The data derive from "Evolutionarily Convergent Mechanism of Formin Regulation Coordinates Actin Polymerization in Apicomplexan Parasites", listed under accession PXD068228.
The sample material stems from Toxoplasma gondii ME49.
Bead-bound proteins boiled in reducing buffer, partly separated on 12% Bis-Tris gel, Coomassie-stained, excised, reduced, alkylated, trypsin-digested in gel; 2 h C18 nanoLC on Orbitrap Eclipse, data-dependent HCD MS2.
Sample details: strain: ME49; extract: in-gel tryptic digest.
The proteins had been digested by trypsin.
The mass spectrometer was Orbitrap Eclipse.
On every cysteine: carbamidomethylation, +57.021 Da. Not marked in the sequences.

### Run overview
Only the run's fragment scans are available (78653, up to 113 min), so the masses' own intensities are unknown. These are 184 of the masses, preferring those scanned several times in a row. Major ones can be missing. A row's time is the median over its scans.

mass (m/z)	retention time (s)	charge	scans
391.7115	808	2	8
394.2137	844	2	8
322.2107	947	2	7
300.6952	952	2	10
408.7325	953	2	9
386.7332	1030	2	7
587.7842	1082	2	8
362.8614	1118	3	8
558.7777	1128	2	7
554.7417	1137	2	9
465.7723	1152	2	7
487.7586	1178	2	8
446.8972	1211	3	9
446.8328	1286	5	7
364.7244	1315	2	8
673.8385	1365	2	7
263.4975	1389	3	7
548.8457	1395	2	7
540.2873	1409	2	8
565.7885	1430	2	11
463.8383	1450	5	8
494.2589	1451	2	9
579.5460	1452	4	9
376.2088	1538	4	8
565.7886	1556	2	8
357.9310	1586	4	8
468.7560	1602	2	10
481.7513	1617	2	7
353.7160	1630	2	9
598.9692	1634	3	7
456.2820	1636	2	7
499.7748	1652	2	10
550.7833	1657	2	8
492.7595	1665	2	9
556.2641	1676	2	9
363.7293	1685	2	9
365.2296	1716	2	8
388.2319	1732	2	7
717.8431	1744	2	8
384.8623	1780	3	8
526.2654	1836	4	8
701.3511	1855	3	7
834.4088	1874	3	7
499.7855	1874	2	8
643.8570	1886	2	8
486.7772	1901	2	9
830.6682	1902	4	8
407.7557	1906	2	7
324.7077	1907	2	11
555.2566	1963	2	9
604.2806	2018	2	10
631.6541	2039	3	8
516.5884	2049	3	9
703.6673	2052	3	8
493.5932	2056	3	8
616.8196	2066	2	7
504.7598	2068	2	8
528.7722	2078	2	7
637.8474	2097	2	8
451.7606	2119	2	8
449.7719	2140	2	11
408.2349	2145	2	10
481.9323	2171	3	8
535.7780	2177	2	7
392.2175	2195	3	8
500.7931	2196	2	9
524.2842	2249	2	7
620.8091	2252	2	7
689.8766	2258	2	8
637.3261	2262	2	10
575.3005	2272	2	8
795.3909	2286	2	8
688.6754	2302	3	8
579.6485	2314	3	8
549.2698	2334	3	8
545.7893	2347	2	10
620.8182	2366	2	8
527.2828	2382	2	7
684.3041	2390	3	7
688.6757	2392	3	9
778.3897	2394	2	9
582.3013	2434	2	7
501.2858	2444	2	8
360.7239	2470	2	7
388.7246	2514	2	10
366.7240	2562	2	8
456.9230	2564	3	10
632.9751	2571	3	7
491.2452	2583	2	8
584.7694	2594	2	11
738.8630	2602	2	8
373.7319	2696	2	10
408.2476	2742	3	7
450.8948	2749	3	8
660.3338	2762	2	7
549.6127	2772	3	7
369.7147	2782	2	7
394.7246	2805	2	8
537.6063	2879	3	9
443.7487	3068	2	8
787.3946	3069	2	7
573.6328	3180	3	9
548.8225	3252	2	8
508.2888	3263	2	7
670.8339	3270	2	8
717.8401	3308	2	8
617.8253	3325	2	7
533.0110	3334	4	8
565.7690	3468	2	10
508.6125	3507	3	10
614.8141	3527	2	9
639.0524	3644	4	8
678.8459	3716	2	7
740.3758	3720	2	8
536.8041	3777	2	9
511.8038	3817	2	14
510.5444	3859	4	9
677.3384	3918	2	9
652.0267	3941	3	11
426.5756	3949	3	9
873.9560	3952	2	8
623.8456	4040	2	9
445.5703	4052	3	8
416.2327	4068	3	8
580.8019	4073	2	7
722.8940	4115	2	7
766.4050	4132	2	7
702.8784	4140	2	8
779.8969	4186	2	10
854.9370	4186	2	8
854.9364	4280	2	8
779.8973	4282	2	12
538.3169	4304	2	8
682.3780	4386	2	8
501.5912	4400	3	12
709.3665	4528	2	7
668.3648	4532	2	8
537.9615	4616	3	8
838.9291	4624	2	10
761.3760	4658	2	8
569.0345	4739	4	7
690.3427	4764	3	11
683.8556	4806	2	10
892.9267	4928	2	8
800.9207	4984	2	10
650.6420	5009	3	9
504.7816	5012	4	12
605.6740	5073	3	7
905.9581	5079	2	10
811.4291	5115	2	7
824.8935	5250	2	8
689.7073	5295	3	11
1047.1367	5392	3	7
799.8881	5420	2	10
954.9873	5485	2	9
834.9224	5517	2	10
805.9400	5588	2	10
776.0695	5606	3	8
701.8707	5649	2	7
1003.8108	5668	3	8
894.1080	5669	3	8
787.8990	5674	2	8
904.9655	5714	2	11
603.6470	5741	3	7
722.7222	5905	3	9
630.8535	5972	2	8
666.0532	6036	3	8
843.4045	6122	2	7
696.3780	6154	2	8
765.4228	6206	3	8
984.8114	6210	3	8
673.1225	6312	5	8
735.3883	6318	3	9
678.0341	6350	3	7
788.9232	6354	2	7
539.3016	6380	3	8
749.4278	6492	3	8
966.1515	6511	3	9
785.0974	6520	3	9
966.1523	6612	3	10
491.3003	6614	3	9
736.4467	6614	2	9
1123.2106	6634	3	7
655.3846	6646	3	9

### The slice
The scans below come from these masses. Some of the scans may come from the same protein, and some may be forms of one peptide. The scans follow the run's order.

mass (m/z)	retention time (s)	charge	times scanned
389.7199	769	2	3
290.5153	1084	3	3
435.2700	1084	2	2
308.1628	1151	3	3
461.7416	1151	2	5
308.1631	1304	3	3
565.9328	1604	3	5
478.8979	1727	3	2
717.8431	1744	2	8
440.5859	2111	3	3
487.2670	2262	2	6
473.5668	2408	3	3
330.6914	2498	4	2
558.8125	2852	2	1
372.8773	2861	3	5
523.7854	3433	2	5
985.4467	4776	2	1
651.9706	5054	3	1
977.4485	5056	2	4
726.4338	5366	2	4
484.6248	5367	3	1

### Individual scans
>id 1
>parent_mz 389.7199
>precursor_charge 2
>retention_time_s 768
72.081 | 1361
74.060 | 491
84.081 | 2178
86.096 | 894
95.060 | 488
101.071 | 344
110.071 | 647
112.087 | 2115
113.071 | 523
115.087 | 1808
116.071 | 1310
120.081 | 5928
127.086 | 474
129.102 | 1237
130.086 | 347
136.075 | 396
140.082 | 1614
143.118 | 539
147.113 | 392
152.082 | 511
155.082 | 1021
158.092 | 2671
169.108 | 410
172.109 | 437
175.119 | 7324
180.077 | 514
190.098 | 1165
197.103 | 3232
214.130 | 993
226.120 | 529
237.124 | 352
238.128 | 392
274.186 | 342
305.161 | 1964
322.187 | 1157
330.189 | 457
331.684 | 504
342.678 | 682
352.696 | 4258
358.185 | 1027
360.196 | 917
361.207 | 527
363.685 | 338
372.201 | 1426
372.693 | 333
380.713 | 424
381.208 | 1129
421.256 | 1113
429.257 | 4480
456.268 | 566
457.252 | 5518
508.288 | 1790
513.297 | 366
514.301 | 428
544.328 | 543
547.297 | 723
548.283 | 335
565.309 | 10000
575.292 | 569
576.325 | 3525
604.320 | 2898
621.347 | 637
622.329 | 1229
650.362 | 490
ID: GRGSVFR (0.99)
Source protein: Ribosomal protein RPL8 (RPL8, A0A125YV57)
Explained peaks:
y1	175.119
y2	322.187
y3	421.256
y4	508.288
y5	565.309
y6++	361.207
b2	214.130
b4	358.185
b5	457.252
b6	604.320
y1-NH3	158.092
y2-NH3	305.161
y5-H2O	547.297
y5-NH3	548.283
y6-NH3++	352.696
b2-NH3	197.103
a4	330.189
a5	429.257
a6	576.325
precursor-H2O++	380.713
precursor-NH3++	381.208
immonium V	72.081
immonium R-NH3	112.087
immonium F	120.081

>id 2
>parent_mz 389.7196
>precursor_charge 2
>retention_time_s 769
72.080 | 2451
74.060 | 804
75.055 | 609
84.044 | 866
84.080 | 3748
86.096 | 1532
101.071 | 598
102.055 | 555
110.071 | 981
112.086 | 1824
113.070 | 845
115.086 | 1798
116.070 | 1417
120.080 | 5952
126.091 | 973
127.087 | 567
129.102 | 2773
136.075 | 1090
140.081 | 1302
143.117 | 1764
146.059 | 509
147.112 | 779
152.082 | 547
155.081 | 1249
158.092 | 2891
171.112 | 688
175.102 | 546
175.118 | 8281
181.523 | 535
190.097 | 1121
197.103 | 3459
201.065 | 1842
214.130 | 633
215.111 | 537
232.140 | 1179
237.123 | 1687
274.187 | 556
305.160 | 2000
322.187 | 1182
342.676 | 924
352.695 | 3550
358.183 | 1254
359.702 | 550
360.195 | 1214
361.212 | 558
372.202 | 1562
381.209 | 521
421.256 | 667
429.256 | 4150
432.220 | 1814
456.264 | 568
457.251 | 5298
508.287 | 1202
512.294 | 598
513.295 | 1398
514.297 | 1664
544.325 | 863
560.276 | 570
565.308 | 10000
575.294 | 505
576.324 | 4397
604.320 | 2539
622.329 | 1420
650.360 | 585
Same precursor as scan 1 and at about the same time. The peaks in common include scan 1's b5, b6, y1, y2, y3, y4, y5 and y6++.
ID: GRGSVFR (0.99)
Source protein: Ribosomal protein RPL8 (RPL8, A0A125YV57)
Explained peaks:
y1	175.118
y2	322.187
y3	421.256
y4	508.287
y5	565.308
y6++	361.212
b2	214.130
b4	358.183
b5	457.251
b6	604.320
y1-NH3	158.092
y2-NH3	305.160
y6-NH3++	352.695
b2-NH3	197.103
a5	429.256
a6	576.324
precursor-NH3++	381.209
immonium V	72.080
immonium R-NH3	112.086
immonium F	120.080

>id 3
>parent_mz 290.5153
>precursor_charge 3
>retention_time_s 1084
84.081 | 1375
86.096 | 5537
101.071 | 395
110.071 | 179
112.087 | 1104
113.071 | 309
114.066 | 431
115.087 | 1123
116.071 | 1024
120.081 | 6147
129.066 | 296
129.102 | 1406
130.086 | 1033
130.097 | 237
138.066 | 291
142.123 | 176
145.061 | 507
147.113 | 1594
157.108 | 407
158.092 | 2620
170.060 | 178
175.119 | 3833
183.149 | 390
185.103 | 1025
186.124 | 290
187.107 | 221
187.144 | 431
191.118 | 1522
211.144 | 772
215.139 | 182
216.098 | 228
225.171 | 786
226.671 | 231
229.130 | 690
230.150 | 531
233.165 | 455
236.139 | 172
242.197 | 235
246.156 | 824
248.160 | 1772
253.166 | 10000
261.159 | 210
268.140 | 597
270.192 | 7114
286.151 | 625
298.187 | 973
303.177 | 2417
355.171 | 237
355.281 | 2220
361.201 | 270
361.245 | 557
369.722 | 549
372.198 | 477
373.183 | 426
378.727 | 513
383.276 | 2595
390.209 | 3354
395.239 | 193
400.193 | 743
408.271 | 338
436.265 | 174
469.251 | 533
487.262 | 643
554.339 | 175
ID: IRLPSGAR (0.99)
Source protein: Ribosomal protein RPL8 (RPL8, A0A125YV57)
Explained peaks:
y1	175.119
y2	246.156
y3	303.177
y4	390.209
y5	487.262
y7++	378.727
b2	270.192
b3	383.276
y1-H2O	157.108
y1-NH3	158.092
y2-NH3	229.130
y3-NH3	286.151
y4-H2O	372.198
y4-NH3	373.183
y5-H2O	469.251
y7-H2O++	369.722
b2-NH3	253.166
a2	242.197
a3	355.281
int. GA-CO	101.071
int. GA	129.066
int. SG	145.061
int. LP-CO	183.149
int. LP	211.144
int. SGA	216.098
immonium L/I	86.096
immonium R-NH3	112.087

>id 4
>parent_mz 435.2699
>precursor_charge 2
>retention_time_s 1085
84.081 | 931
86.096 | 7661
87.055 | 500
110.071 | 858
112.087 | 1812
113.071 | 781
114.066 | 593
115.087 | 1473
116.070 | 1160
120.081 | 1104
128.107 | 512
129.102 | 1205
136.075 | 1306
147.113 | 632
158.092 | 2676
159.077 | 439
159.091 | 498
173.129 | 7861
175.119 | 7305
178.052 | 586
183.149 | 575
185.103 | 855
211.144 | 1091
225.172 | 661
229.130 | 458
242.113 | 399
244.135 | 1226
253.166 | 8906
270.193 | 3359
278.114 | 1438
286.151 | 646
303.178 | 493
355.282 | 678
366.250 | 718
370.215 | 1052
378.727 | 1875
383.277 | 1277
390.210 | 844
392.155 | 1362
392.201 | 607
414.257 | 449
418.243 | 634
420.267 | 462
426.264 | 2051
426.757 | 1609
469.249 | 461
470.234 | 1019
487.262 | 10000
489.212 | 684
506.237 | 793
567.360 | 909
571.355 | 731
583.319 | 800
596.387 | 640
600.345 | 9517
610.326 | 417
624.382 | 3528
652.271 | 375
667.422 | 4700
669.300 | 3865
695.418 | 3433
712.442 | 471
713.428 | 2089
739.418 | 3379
Same neutral mass as scan 3, in a different charge state and at about the same time. Shared peaks include scan 3's b2, b3, y1, y3, y4, y5 and y7++.
ID: IRLPSGAR (0.99)
Source protein: Ribosomal protein RPL8 (RPL8, A0A125YV57)
Explained peaks:
y1	175.119
y3	303.178
y4	390.210
y5	487.262
y5++	244.135
y6	600.345
y7++	378.727
b2	270.193
b3	383.277
b5	567.360
b6	624.382
b7	695.418
y1-NH3	158.092
y2-NH3	229.130
y3-NH3	286.151
y5-H2O	469.249
y5-NH3	470.234
y6-NH3	583.319
y7-NH3	739.418
y7-NH3++	370.215
b2-NH3	253.166
b3-NH3	366.250
a3	355.282
a6	596.387
a7	667.422
precursor-H2O++	426.264
precursor-NH3++	426.757
int. LP-CO	183.149
int. LP	211.144
int. PSG	242.113
immonium L/I	86.096
immonium R-NH3	112.087

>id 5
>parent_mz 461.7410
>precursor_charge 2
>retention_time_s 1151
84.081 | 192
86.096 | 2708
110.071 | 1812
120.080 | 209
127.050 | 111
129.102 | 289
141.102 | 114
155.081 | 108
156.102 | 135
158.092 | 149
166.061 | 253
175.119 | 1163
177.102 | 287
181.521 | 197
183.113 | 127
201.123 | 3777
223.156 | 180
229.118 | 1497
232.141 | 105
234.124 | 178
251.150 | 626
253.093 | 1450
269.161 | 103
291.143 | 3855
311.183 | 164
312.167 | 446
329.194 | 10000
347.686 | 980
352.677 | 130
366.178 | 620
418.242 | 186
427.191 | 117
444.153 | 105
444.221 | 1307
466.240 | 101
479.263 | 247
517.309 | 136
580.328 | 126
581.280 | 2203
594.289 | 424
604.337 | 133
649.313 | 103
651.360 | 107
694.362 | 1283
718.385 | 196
ID: DILHDPGR (0.99)
Source protein: Ribosomal protein RPL8 (RPL8, A0A125YV57)
Explained peaks:
y1	175.119
y2	232.141
y3	329.194
y4	444.221
y5	581.280
y5++	291.143
y6	694.362
y6++	347.686
b2	229.118
b4	479.263
b5	594.289
y1-NH3	158.092
y3-H2O	311.183
y3-NH3	312.167
y4-NH3	427.191
a2	201.123
int. PG	155.081
int. LH-CO	223.156
int. LH	251.150
int. HD	253.093
int. LHD	366.178
immonium L/I	86.096
immonium H	110.071

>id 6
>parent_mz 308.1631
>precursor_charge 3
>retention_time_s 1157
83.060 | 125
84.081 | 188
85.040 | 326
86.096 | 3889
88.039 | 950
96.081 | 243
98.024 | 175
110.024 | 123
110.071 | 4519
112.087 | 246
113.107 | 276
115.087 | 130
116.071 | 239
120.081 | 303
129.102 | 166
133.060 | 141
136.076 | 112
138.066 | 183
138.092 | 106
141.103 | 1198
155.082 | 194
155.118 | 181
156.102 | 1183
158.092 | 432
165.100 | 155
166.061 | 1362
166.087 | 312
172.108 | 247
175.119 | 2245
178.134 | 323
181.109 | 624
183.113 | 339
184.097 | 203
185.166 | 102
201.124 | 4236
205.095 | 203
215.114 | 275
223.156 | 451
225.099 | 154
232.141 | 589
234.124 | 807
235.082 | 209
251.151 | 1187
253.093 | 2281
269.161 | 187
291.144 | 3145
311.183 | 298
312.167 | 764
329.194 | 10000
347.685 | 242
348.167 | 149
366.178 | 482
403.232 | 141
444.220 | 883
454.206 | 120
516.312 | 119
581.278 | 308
Same neutral mass as scan 5, at another charge and at about the same time. Shared peaks include that scan's y1, y2, y3, y4, y5, y5++ and y6++.
ID: DILHDPGR (0.99)
Source protein: Ribosomal protein RPL8 (RPL8, A0A125YV57)
Explained peaks:
y1	175.119
y2	232.141
y3	329.194
y3++	165.100
y4	444.220
y5	581.278
y5++	291.144
y6++	347.685
y1-NH3	158.092
y2-NH3	215.114
y3-H2O	311.183
y3-NH3	312.167
a1	88.039
a2	201.124
int. PG	155.082
int. LH-CO	223.156
int. HD-CO	225.099
int. LH	251.151
int. HD	253.093
int. LHD	366.178
immonium L/I	86.096
immonium H	110.071
immonium R-NH3	112.087

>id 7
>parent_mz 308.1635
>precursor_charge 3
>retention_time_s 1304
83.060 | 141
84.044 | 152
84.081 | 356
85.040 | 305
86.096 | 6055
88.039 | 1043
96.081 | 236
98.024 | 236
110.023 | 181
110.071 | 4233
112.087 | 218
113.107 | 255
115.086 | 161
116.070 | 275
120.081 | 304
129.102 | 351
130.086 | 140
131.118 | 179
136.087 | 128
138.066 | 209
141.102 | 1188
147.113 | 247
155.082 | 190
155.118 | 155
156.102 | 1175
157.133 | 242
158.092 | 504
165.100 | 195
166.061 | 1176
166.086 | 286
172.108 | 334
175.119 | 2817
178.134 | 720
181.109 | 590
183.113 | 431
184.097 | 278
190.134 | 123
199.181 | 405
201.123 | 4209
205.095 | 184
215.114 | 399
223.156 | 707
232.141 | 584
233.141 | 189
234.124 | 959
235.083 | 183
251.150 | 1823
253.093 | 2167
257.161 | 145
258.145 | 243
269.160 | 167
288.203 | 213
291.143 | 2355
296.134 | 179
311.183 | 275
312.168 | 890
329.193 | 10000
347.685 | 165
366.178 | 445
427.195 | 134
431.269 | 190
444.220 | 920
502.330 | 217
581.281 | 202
The same precursor as scan 6, but 2 min later. The peaks in common include scan 6's y1, y2, y3, y3++, y4, y5, y5++ and y6++.
ID: DILHDPGR (0.99)
Source protein: Ribosomal protein RPL8 (RPL8, A0A125YV57)
Explained peaks:
y1	175.119
y2	232.141
y3	329.193
y3++	165.100
y4	444.220
y5	581.281
y5++	291.143
y6++	347.685
y1-NH3	158.092
y2-NH3	215.114
y3-H2O	311.183
y3-NH3	312.168
y4-NH3	427.195
a1	88.039
a2	201.123
int. PG	155.082
int. LH-CO	223.156
int. LH	251.150
int. HD	253.093
int. LHD	366.178
immonium L/I	86.096
immonium H	110.071
immonium R-NH3	112.087

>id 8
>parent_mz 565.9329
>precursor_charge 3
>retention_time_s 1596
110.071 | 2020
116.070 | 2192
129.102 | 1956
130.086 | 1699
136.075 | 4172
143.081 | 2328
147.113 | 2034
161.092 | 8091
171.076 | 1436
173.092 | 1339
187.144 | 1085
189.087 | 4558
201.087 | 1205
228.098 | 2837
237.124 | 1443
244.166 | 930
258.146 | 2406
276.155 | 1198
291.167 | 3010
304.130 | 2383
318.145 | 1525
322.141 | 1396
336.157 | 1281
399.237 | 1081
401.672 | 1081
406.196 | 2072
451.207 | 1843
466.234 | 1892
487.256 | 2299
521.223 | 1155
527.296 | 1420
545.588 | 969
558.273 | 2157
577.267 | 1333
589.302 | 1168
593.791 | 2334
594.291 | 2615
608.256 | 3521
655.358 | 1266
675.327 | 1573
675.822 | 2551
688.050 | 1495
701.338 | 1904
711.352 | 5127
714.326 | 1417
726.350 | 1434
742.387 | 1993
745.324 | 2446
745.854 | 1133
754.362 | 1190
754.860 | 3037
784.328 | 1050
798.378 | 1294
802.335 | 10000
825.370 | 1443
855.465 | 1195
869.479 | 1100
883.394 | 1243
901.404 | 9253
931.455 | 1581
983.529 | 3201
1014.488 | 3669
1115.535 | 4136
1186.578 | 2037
ID: TSGTYATIVGHSDDGSK (0.99)
Source protein: Ribosomal protein RPL8 (RPL8, A0A125YV57)
Explained peaks:
y1	147.113
y3	291.167
y4	406.196
y5	521.223
y6	608.256
y7	745.324
y8	802.335
y8++	401.672
y9	901.404
y9++	451.207
y10	1014.488
y11	1115.535
y11++	558.273
y12	1186.578
y12++	593.791
y13++	675.327
y15++	754.362
b2	189.087
y1-H2O	129.102
y1-NH3	130.086
y8-H2O	784.328
y9-H2O	883.394
y15-NH3++	745.854
b2-H2O	171.076
b3-H2O	228.098
a2	161.092
int. AT	173.092
int. GTY-H2O	304.130
int. TYA-H2O	318.145
int. GTY	322.141
int. TYA	336.157
immonium H	110.071
immonium Y	136.075
y12++ isotope	594.291
y13++ isotope	675.822
Looks chimeric with: RLEQQSLQHWDEK (3+), giving y2 276.155, b3 399.237, b4 527.296, y4 577.267, b5 655.358, y5 714.326, b6 742.387, b8 983.529

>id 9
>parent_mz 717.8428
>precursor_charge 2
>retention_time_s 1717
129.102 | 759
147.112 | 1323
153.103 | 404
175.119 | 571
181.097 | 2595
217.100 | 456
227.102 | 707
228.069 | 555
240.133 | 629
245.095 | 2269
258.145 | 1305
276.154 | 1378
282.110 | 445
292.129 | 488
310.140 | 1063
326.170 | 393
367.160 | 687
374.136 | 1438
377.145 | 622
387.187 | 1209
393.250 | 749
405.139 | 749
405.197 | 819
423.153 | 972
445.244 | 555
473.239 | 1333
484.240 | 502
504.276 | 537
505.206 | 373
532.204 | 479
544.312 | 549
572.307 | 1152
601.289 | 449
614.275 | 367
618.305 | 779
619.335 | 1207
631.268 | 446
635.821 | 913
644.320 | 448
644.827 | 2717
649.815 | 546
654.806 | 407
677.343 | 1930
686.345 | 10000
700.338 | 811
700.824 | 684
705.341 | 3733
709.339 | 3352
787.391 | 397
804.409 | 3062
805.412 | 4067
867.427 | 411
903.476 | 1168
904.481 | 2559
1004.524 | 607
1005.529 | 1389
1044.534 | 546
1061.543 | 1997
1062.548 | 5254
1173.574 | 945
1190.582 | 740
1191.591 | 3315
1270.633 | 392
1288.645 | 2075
ID: M(ox)PEGTVVSNVEEK (0.99)
Source protein: Ribosomal protein RPL8 (RPL8, A0A125YV57)
Explained peaks:
y1	147.112
y2	276.154
y3	405.197
y5	618.305
y6	705.341
y7	804.409
y8	903.476
y9	1004.524
y10	1061.543
y11	1190.582
y12++	644.320
b2	245.095
b3	374.136
b5	532.204
b6	631.268
y1-H2O	129.102
y2-H2O	258.145
y3-H2O	387.187
y5-NH3	601.289
y7-NH3	787.391
y11-NH3	1173.574
b2-CH4SO	181.097
b3-CH4SO	310.140
b4-CH4SO	367.160
a2	217.100
int. PEGTV	484.240

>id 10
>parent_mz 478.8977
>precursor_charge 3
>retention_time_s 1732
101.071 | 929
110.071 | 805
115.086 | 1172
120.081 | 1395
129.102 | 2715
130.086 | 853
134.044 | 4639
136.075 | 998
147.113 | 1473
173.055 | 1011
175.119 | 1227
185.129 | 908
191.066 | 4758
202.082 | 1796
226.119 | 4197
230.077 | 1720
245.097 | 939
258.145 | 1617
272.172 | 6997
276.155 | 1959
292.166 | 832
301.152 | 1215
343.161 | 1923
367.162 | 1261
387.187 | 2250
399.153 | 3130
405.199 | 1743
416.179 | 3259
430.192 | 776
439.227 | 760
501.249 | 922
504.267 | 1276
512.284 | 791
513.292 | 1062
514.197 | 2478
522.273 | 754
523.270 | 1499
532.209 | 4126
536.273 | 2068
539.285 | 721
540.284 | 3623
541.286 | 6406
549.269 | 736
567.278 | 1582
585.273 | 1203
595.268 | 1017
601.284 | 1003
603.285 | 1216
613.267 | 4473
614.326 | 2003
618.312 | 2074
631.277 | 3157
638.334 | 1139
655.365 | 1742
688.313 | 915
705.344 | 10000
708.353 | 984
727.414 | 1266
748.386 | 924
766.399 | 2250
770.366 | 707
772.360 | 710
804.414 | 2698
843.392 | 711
The same neutral mass as scan 9, in a different charge state and at about the same time. The peaks in common include that scan's b5, b6, y1, y2, y3, y5, y6 and y7.
ID: M(ox)PEGTVVSNVEEK (0.99)
Source protein: Ribosomal protein RPL8 (RPL8, A0A125YV57)
Explained peaks:
y1	147.113
y2	276.155
y3	405.199
y4	504.267
y5	618.312
y6	705.344
y7	804.414
b2	245.097
b5	532.209
b6	631.277
y1-H2O	129.102
y1-NH3	130.086
y2-H2O	258.145
y3-H2O	387.187
y5-NH3	601.284
y6-NH3	688.313
y10-H2O++	522.273
b4-CH4SO	367.162
b5-H2O	514.197
b6-CH4SO	567.278
b6-H2O	613.267
a6	603.285
int. VSN	301.152
int. NVE	343.161
int. SNVE	430.192

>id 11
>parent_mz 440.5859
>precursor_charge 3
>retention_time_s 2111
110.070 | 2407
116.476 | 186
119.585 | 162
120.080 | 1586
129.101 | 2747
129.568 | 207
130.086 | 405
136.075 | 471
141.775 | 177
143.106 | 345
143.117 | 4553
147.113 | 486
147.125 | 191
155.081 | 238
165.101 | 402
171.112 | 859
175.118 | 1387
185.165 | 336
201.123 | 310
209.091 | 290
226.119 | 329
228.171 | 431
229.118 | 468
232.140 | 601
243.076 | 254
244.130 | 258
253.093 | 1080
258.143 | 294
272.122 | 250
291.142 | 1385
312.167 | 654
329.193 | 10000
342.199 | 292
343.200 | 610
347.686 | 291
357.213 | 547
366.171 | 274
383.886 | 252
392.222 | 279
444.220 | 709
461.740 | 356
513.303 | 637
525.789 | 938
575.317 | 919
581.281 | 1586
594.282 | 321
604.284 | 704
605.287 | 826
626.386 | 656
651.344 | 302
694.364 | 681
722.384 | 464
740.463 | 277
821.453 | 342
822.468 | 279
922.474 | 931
Relative to scan 7, the neutral mass is about 397.27 Da heavier. Shared peaks include scan 7's y1, y2, y3, y3++, y4, y5, y5++ and y6++.
ID: GLVKDILHDPGR (0.99)
Source protein: Ribosomal protein RPL8 (RPL8, A0A125YV57)
Explained peaks:
y1	175.118
y2	232.140
y3	329.193
y3++	165.101
y4	444.220
y5	581.281
y5++	291.142
y6	694.364
y6++	347.686
y8	922.474
y8++	461.740
y9++	525.789
y10++	575.317
y10+++	383.886
b2	171.112
b5	513.303
b6	626.386
y3-NH3	312.167
a2	143.117
int. PG	155.081
int. DI-CO	201.123
int. VK	228.171
int. DI	229.118
int. KD	244.130
int. HD	253.093
int. VKD	343.200
int. KDI	357.213
immonium H	110.070

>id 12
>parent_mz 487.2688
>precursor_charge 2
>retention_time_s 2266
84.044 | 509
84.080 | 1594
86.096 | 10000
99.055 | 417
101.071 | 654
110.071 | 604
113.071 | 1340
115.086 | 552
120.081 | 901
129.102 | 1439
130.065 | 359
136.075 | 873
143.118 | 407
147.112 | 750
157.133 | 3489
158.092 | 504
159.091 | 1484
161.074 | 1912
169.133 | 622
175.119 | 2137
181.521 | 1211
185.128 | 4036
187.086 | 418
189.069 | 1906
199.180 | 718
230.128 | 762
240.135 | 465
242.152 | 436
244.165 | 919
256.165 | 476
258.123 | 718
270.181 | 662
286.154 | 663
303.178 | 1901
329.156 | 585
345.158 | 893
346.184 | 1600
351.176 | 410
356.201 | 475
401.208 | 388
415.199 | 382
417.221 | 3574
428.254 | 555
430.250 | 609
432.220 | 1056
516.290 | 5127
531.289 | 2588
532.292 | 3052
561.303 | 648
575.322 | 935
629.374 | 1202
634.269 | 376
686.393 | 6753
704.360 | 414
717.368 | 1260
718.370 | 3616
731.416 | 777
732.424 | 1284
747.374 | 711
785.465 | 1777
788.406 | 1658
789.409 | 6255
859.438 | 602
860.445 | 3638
ID: GMVGIVAGGGR (0.99)
Source protein: Ribosomal protein RPL8 (RPL8, A0A125YV57)
Explained peaks:
y1	175.119
y4	346.184
y5	417.221
y6	516.290
y7	629.374
y8	686.393
y9	785.465
b2	189.069
b4	345.158
y1-NH3	158.092
y4-NH3	329.156
a2	161.074
int. VGI	270.181
immonium L/I	86.096
Looks chimeric with: LAAWVEQR (2+), giving b2 185.128, b3 256.165, y2 303.178, y3 432.220, y4 531.289, y5 717.368, y6 788.406, y7 859.438

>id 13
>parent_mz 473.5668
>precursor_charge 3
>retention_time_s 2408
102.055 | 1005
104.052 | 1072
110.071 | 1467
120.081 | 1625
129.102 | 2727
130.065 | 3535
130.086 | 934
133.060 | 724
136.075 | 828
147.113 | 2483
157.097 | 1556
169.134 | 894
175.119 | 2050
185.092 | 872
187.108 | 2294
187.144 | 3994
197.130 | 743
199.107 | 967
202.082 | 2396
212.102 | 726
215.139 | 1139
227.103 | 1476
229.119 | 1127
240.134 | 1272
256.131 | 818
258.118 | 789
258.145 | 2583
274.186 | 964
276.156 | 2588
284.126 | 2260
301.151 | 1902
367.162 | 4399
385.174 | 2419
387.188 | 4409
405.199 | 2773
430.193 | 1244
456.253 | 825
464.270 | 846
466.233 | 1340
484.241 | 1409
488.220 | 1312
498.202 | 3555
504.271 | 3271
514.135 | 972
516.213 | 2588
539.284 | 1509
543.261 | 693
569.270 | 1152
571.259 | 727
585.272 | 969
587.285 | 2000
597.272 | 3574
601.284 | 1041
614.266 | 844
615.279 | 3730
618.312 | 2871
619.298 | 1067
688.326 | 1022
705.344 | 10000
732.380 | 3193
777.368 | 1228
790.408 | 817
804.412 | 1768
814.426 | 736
Compared with scan 9, the neutral mass is about 15.99 Da lighter. Recurring here: scan 9's y1, y2, y3, y5, y6 and y7. Shifted by that mass: scan 9's b5 to 516.213, b6 to 615.279.
ID: MPEGTVVSNVEEK (0.99)
Source protein: Ribosomal protein RPL8 (RPL8, A0A125YV57)
Explained peaks:
y1	147.113
y2	276.156
y3	405.199
y4	504.271
y5	618.312
y6	705.344
y7	804.412
b5	516.213
b6	615.279
y1-H2O	129.102
y1-NH3	130.086
y2-H2O	258.145
y3-H2O	387.188
y5-NH3	601.284
y11-NH3++	587.285
b5-H2O	498.202
b6-H2O	597.272
a5	488.220
int. VS	187.108
int. PE-CO	199.107
int. SN	202.082
int. PE	227.103
int. VE	229.119
int. PEG	284.126
int. VSN	301.151
int. PEGT	385.174
int. SNVE	430.193
int. PEGTV	484.241
immonium E	102.055
immonium M	104.052

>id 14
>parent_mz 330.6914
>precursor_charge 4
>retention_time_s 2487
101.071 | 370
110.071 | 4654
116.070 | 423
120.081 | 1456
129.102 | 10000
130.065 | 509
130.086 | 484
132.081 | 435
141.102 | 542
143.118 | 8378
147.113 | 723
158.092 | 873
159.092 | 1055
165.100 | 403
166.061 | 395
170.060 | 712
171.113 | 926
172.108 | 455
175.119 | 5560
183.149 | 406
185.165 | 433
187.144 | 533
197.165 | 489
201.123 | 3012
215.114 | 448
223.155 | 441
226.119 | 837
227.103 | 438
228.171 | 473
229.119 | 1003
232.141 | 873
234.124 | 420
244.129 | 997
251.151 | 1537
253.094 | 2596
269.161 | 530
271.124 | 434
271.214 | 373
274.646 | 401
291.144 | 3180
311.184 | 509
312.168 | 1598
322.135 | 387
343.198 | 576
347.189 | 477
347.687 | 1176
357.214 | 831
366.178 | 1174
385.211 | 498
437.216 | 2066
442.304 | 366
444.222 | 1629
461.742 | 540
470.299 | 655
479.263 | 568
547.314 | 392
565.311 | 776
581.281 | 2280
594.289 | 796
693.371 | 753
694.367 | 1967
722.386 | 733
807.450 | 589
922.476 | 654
Same neutral mass as scan 11, in a different charge state, but 6 min later. The peaks in common include scan 11's y3++, y4, y5, y5++, y6, y6++, y8 and y8++.
ID: GLVKDILHDPGR (0.99)
Source protein: Ribosomal protein RPL8 (RPL8, A0A125YV57)
Explained peaks:
y1	175.119
y2	232.141
y3++	165.100
y4	444.222
y5	581.281
y5++	291.144
y6	694.367
y6++	347.687
y7	807.450
y8	922.476
y8++	461.742
b2	171.113
y1-NH3	158.092
y2-NH3	215.114
y3-H2O	311.184
y3-NH3	312.168
a2	143.118
int. DI-CO	201.123
int. LH-CO	223.155
int. VK	228.171
int. DI	229.119
int. KD	244.129
int. LH	251.151
int. HD	253.094
int. VKD	343.198
int. KDI	357.214
int. LHD	366.178
int. KDIL	470.299
int. DILH	479.263
immonium H	110.071

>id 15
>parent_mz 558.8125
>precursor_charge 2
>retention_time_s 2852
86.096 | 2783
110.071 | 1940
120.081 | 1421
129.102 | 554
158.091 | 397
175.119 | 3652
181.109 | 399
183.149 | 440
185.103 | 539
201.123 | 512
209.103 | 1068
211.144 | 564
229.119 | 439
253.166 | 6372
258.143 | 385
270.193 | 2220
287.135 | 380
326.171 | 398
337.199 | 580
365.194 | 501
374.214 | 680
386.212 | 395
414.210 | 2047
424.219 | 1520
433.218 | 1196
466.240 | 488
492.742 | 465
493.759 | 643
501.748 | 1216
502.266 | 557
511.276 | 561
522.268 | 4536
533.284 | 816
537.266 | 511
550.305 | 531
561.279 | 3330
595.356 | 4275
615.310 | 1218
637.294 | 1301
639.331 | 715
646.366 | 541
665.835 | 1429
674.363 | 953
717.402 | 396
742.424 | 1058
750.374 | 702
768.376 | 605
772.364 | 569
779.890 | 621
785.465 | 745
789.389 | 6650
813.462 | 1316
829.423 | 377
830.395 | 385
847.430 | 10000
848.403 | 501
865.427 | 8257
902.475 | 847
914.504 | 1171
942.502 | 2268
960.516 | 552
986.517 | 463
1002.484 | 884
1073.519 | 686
ID: LRPLDFAER (0.99)
Source protein: Ribosomal protein RPL8 (RPL8, A0A125YV57)
Explained peaks:
y1	175.119
y4	522.268
y5	637.294
y6	750.374
y7	847.430
y7++	424.219
y8++	502.266
b2	270.193
b5	595.356
b6	742.424
b7	813.462
b8	942.502
y1-NH3	158.091
y2-NH3	287.135
y7-H2O	829.423
y8-NH3++	493.759
b2-NH3	253.166
a7	785.465
a8	914.504
int. PL-CO	183.149
int. LD-CO	201.123
int. PL	211.144
int. LD	229.119
int. PLD	326.171
immonium L/I	86.096
immonium F	120.081
Looks chimeric with: RQEFLDLTGVAHPEQHAQR (4+), giving y3 374.214, b3 414.210, y4 511.276, b4 561.279, y5 639.331, b5 674.363, y6 768.376, b6 789.389, y7 865.427, b7 902.475, y8 1002.484, y9 1073.519

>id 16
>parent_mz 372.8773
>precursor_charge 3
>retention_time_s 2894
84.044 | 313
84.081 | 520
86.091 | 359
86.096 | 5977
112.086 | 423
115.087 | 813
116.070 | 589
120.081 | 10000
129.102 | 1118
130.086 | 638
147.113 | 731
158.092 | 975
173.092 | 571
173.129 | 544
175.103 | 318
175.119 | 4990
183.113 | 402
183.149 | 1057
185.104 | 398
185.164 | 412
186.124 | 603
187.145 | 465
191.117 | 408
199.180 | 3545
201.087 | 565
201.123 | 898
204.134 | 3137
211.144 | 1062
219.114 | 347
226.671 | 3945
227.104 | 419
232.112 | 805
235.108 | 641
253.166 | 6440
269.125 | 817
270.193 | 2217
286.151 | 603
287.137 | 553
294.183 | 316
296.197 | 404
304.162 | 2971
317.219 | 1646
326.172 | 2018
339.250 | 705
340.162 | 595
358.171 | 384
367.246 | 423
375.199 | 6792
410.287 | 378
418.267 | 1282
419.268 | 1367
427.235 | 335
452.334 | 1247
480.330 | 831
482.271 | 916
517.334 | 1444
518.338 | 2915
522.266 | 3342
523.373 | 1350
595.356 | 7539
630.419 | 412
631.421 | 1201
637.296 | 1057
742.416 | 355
The same neutral mass as scan 15, at another charge. Recurring here: that scan's b2, b5, y1, y4 and y5.
ID: LRPLDFAER (0.99)
Source protein: Ribosomal protein RPL8 (RPL8, A0A125YV57)
Explained peaks:
y1	175.119
y2	304.162
y3	375.199
y4	522.266
y5	637.296
b2	270.193
b3	367.246
b4	480.330
b5	595.356
y1-NH3	158.092
y2-H2O	286.151
y2-NH3	287.137
y3-NH3	358.171
b2-NH3	253.166
a3	339.250
a4	452.334
int. AE-CO	173.092
int. PL-CO	183.149
int. FA-CO	191.117
int. AE	201.087
int. PL	211.144
int. FA	219.114
int. PLD	326.172
int. RPLD	482.271
immonium E-H2O	84.044
immonium L/I	86.096
immonium R-NH3	112.086
immonium F	120.081

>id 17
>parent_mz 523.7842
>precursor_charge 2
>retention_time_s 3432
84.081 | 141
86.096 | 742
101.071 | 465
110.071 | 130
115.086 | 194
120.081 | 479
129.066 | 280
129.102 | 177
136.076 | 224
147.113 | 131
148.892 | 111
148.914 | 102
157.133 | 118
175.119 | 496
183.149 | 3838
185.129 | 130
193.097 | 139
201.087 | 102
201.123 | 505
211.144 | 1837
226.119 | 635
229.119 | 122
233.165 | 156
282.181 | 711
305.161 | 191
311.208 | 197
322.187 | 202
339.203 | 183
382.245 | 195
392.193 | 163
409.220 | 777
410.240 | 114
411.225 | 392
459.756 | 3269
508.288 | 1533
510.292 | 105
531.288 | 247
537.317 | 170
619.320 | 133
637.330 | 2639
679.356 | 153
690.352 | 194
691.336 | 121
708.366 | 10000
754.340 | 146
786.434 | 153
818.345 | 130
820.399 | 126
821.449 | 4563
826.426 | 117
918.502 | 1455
ID: GAPLAEVSFR (0.99)
Source protein: Ribosomal protein RPL8 (RPL8, A0A125YV57)
Explained peaks:
y1	175.119
y2	322.187
y3	409.220
y4	508.288
y5	637.330
y6	708.366
y7	821.449
y8	918.502
y8++	459.756
b2	129.066
b3	226.119
b4	339.203
b5	410.240
y2-NH3	305.161
y3-NH3	392.193
y5-H2O	619.320
y6-H2O	690.352
y6-NH3	691.336
a2	101.071
a4	311.208
a5	382.245
int. LA-CO	157.133
int. PL-CO	183.149
int. LA	185.129
int. AE	201.087
int. EV-CO	201.123
int. PL	211.144
int. EV	229.119
int. APL	282.181
int. PLAE	411.225
int. PLAEV	510.292
immonium L/I	86.096
immonium F	120.081

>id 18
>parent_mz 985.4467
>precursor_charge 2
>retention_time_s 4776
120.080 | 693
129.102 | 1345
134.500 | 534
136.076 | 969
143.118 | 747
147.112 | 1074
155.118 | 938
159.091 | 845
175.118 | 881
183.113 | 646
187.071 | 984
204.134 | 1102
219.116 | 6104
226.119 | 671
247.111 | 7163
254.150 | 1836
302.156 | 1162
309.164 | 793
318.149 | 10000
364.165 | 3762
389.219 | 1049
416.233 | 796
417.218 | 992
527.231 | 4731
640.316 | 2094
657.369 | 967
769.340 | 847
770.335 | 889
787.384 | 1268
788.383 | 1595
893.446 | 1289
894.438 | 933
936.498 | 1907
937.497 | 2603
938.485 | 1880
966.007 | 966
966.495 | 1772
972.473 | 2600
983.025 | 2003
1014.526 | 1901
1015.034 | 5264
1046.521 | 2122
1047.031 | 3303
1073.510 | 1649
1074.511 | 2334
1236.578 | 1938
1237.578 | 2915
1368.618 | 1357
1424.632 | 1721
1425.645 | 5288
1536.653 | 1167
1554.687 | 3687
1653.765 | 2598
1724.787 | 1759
ID: M(ox)VAVEGMYTGQFIYCGK (0.99)
Source protein: Ribosomal protein RPL8 (RPL8, A0A125YV57)
Explained peaks:
y1	147.112
y2	204.134
y3	364.165
y4	527.231
y5	640.316
y6	787.384
y8	972.473
y9	1073.510
y10	1236.578
y12	1424.632
b2	247.111
b3	318.149
b4	417.218
y1-H2O	129.102
y13-NH3	1536.653
b2-CH4SO	183.113
b3-CH4SO	254.150
b13-H2O	1425.645
a2	219.116
a4	389.219
int. EG	187.071
immonium F	120.080
immonium Y	136.076
y10 isotope	1237.578

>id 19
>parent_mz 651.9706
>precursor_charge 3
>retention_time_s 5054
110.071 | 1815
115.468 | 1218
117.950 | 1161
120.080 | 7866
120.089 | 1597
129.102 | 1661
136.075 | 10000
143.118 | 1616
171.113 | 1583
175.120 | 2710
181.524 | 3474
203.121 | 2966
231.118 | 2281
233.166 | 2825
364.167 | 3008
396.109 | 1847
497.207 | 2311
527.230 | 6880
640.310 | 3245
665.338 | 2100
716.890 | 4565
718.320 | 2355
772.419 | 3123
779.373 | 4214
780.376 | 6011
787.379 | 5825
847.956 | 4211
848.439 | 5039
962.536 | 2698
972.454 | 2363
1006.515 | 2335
Against scan 18, this peptide measures about 15.99 Da lighter. The peaks in common include scan 18's y3, y4, y5, y6 and y8. Shifted by that mass: that scan's b2 to 231.118.
ID: MVAVEGMYTGQFIYCGK (0.90)
Source protein: Ribosomal protein RPL8 (RPL8, A0A125YV57)
Explained peaks:
y3	364.167
y4	527.230
y5	640.310
y6	787.379
y8	972.454
b2	231.118
b7	718.320
y1-H2O	129.102
a2	203.121
int. VA-CO	143.118
int. VA	171.113
immonium F	120.080
immonium Y	136.075

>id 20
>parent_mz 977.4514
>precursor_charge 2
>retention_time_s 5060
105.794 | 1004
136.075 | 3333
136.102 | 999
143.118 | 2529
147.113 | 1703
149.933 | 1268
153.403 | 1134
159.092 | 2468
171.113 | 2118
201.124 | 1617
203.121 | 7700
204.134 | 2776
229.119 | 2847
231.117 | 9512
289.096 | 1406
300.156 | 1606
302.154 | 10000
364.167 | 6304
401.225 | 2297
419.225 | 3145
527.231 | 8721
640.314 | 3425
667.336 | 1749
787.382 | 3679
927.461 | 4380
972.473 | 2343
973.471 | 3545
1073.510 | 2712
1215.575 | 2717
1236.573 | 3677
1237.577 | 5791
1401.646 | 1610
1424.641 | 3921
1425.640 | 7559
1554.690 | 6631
The same neutral mass as scan 19, at another charge and at about the same time. Recurring here: that scan's b2, y3, y4, y5, y6 and y8.
ID: MVAVEGMYTGQFIYCGK (0.99)
Source protein: Ribosomal protein RPL8 (RPL8, A0A125YV57)
Explained peaks:
y1	147.113
y2	204.134
y3	364.167
y4	527.231
y5	640.314
y6	787.382
y8	972.473
y9	1073.510
y10	1236.573
y12	1424.641
b2	231.117
b3	302.154
b4	401.225
a2	203.121
int. VA-CO	143.118
int. VA	171.113
int. VE-CO	201.124
int. VE	229.119
int. AVE	300.156
immonium Y	136.075

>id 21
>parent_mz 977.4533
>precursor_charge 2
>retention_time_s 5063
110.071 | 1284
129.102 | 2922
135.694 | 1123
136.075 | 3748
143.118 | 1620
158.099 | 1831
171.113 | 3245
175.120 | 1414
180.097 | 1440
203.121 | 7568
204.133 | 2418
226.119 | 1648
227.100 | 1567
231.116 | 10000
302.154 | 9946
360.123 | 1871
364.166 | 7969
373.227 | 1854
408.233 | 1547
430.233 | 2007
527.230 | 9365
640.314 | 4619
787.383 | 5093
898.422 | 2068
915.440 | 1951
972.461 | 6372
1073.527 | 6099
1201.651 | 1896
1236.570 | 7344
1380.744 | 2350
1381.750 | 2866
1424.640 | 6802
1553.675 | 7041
Same neutral mass as scan 19, in a different charge state and at about the same time. The peaks in common include scan 19's b2, y3, y4, y5, y6 and y8.
ID: MVAVEGMYTGQFIYCGK (0.99)
Source protein: Ribosomal protein RPL8 (RPL8, A0A125YV57)
Explained peaks:
y2	204.133
y3	364.166
y4	527.230
y5	640.314
y6	787.383
y7	915.440
y8	972.461
y10	1236.570
y12	1424.640
y13	1553.675
b2	231.116
b3	302.154
y1-H2O	129.102
y7-NH3	898.422
a2	203.121
int. VA-CO	143.118
int. VA	171.113
immonium Y	136.075

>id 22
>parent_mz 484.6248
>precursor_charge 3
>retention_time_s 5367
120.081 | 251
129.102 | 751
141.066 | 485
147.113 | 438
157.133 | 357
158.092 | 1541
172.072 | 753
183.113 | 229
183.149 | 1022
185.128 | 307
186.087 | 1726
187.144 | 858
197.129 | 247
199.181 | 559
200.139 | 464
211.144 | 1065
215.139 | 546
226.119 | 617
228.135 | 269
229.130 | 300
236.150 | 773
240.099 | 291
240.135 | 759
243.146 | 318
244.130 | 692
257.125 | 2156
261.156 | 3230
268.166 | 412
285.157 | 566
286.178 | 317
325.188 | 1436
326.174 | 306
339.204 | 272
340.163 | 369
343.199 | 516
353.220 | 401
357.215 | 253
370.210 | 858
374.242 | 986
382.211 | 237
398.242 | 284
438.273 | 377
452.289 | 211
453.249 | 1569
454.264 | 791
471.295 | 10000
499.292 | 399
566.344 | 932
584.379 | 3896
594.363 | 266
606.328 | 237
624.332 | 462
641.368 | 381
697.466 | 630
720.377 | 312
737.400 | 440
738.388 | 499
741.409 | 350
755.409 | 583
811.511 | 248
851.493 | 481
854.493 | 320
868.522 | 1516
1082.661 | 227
ID: NAALTIGNILPLNK (0.99)
Source protein: Ribosomal protein RPL8 (RPL8, A0A125YV57)
Explained peaks:
y1	147.113
y2	261.156
y3	374.242
y4	471.295
y4++	236.150
y5	584.379
y6	697.466
y7	811.511
y8	868.522
y10	1082.661
b2	186.087
b3	257.125
b4	370.210
b7	641.368
b8	755.409
y1-H2O	129.102
y2-H2O	243.146
y2-NH3	244.130
y3-NH3	357.215
y4-NH3	454.264
y8-NH3	851.493
b3-NH3	240.099
b5-H2O	453.249
b7-NH3	624.332
b8-H2O	737.400
b8-NH3	738.388
a2	158.092
a3	229.130
int. AL-CO	157.133
int. GN	172.072
int. LP-CO	183.149
int. AL	185.128
int. LT-CO	187.144
int. LT-H2O	197.129
int. NI-CO	200.139
int. LP	211.144
int. LT	215.139
int. NI	228.135
int. ALT-H2O	268.166
int. IGN	285.157
int. ALT	286.178
int. PLN	325.188
int. IGNI	398.242
int. NILP	438.273

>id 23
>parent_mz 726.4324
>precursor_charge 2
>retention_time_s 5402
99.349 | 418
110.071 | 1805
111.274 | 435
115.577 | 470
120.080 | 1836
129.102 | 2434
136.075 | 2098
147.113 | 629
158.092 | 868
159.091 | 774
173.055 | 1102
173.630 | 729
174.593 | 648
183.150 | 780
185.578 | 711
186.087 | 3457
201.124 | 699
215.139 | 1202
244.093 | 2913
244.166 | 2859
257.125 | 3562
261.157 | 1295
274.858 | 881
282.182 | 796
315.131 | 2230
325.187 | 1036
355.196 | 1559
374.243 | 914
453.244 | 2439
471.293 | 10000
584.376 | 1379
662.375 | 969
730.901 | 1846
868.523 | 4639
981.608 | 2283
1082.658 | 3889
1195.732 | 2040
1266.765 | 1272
Same neutral mass as scan 22, in a different charge state. The peaks in common include scan 22's b3, y1, y2, y3, y4, y5, y8 and y10.
ID: NAALTIGNILPLNK (0.99)
Source protein: Ribosomal protein RPL8 (RPL8, A0A125YV57)
Explained peaks:
y1	147.113
y2	261.157
y3	374.243
y4	471.293
y5	584.376
y8	868.523
y9	981.608
y10	1082.658
y11	1195.732
y12	1266.765
b2	186.087
b3	257.125
y1-H2O	129.102
b5-H2O	453.244
a2	158.092
int. LT	215.139
int. PLN	325.187

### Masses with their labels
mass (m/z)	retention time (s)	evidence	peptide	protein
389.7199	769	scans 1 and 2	GRGSVFR	RPL8
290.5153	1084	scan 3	IRLPSGAR	RPL8
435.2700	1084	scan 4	IRLPSGAR	RPL8
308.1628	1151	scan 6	DILHDPGR	RPL8
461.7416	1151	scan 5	DILHDPGR	RPL8
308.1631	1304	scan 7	DILHDPGR	RPL8
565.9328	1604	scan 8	TSGTYATIVGHSDDGSK	RPL8
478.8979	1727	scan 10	M(ox)PEGTVVSNVEEK	RPL8
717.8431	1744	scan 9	M(ox)PEGTVVSNVEEK	RPL8
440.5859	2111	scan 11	GLVKDILHDPGR	RPL8
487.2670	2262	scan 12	GMVGIVAGGGR	RPL8
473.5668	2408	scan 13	MPEGTVVSNVEEK	RPL8
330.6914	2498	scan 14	GLVKDILHDPGR	RPL8
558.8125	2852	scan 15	LRPLDFAER	RPL8
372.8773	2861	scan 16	LRPLDFAER	RPL8
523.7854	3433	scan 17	GAPLAEVSFR	RPL8
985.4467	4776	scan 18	M(ox)VAVEGMYTGQFIYCGK	RPL8
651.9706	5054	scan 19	MVAVEGMYTGQFIYCGK	RPL8
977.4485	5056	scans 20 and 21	MVAVEGMYTGQFIYCGK	RPL8
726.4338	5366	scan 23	NAALTIGNILPLNK	RPL8
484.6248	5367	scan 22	NAALTIGNILPLNK	RPL8

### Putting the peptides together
- Scans 1, 2, 3, 4, 5, 6, 7, 8, 9, 10, 11, 12, 13, 14, 15, 16, 17, 18, 19, 20, 21, 22 and 23: 11 peptides of Ribosomal protein RPL8 (RPL8, A0A125YV57). These scans cover residues 11-17, 29-37, 43-64, 76-119, 129-145, 148-155 and 164-174 of its 260 residues.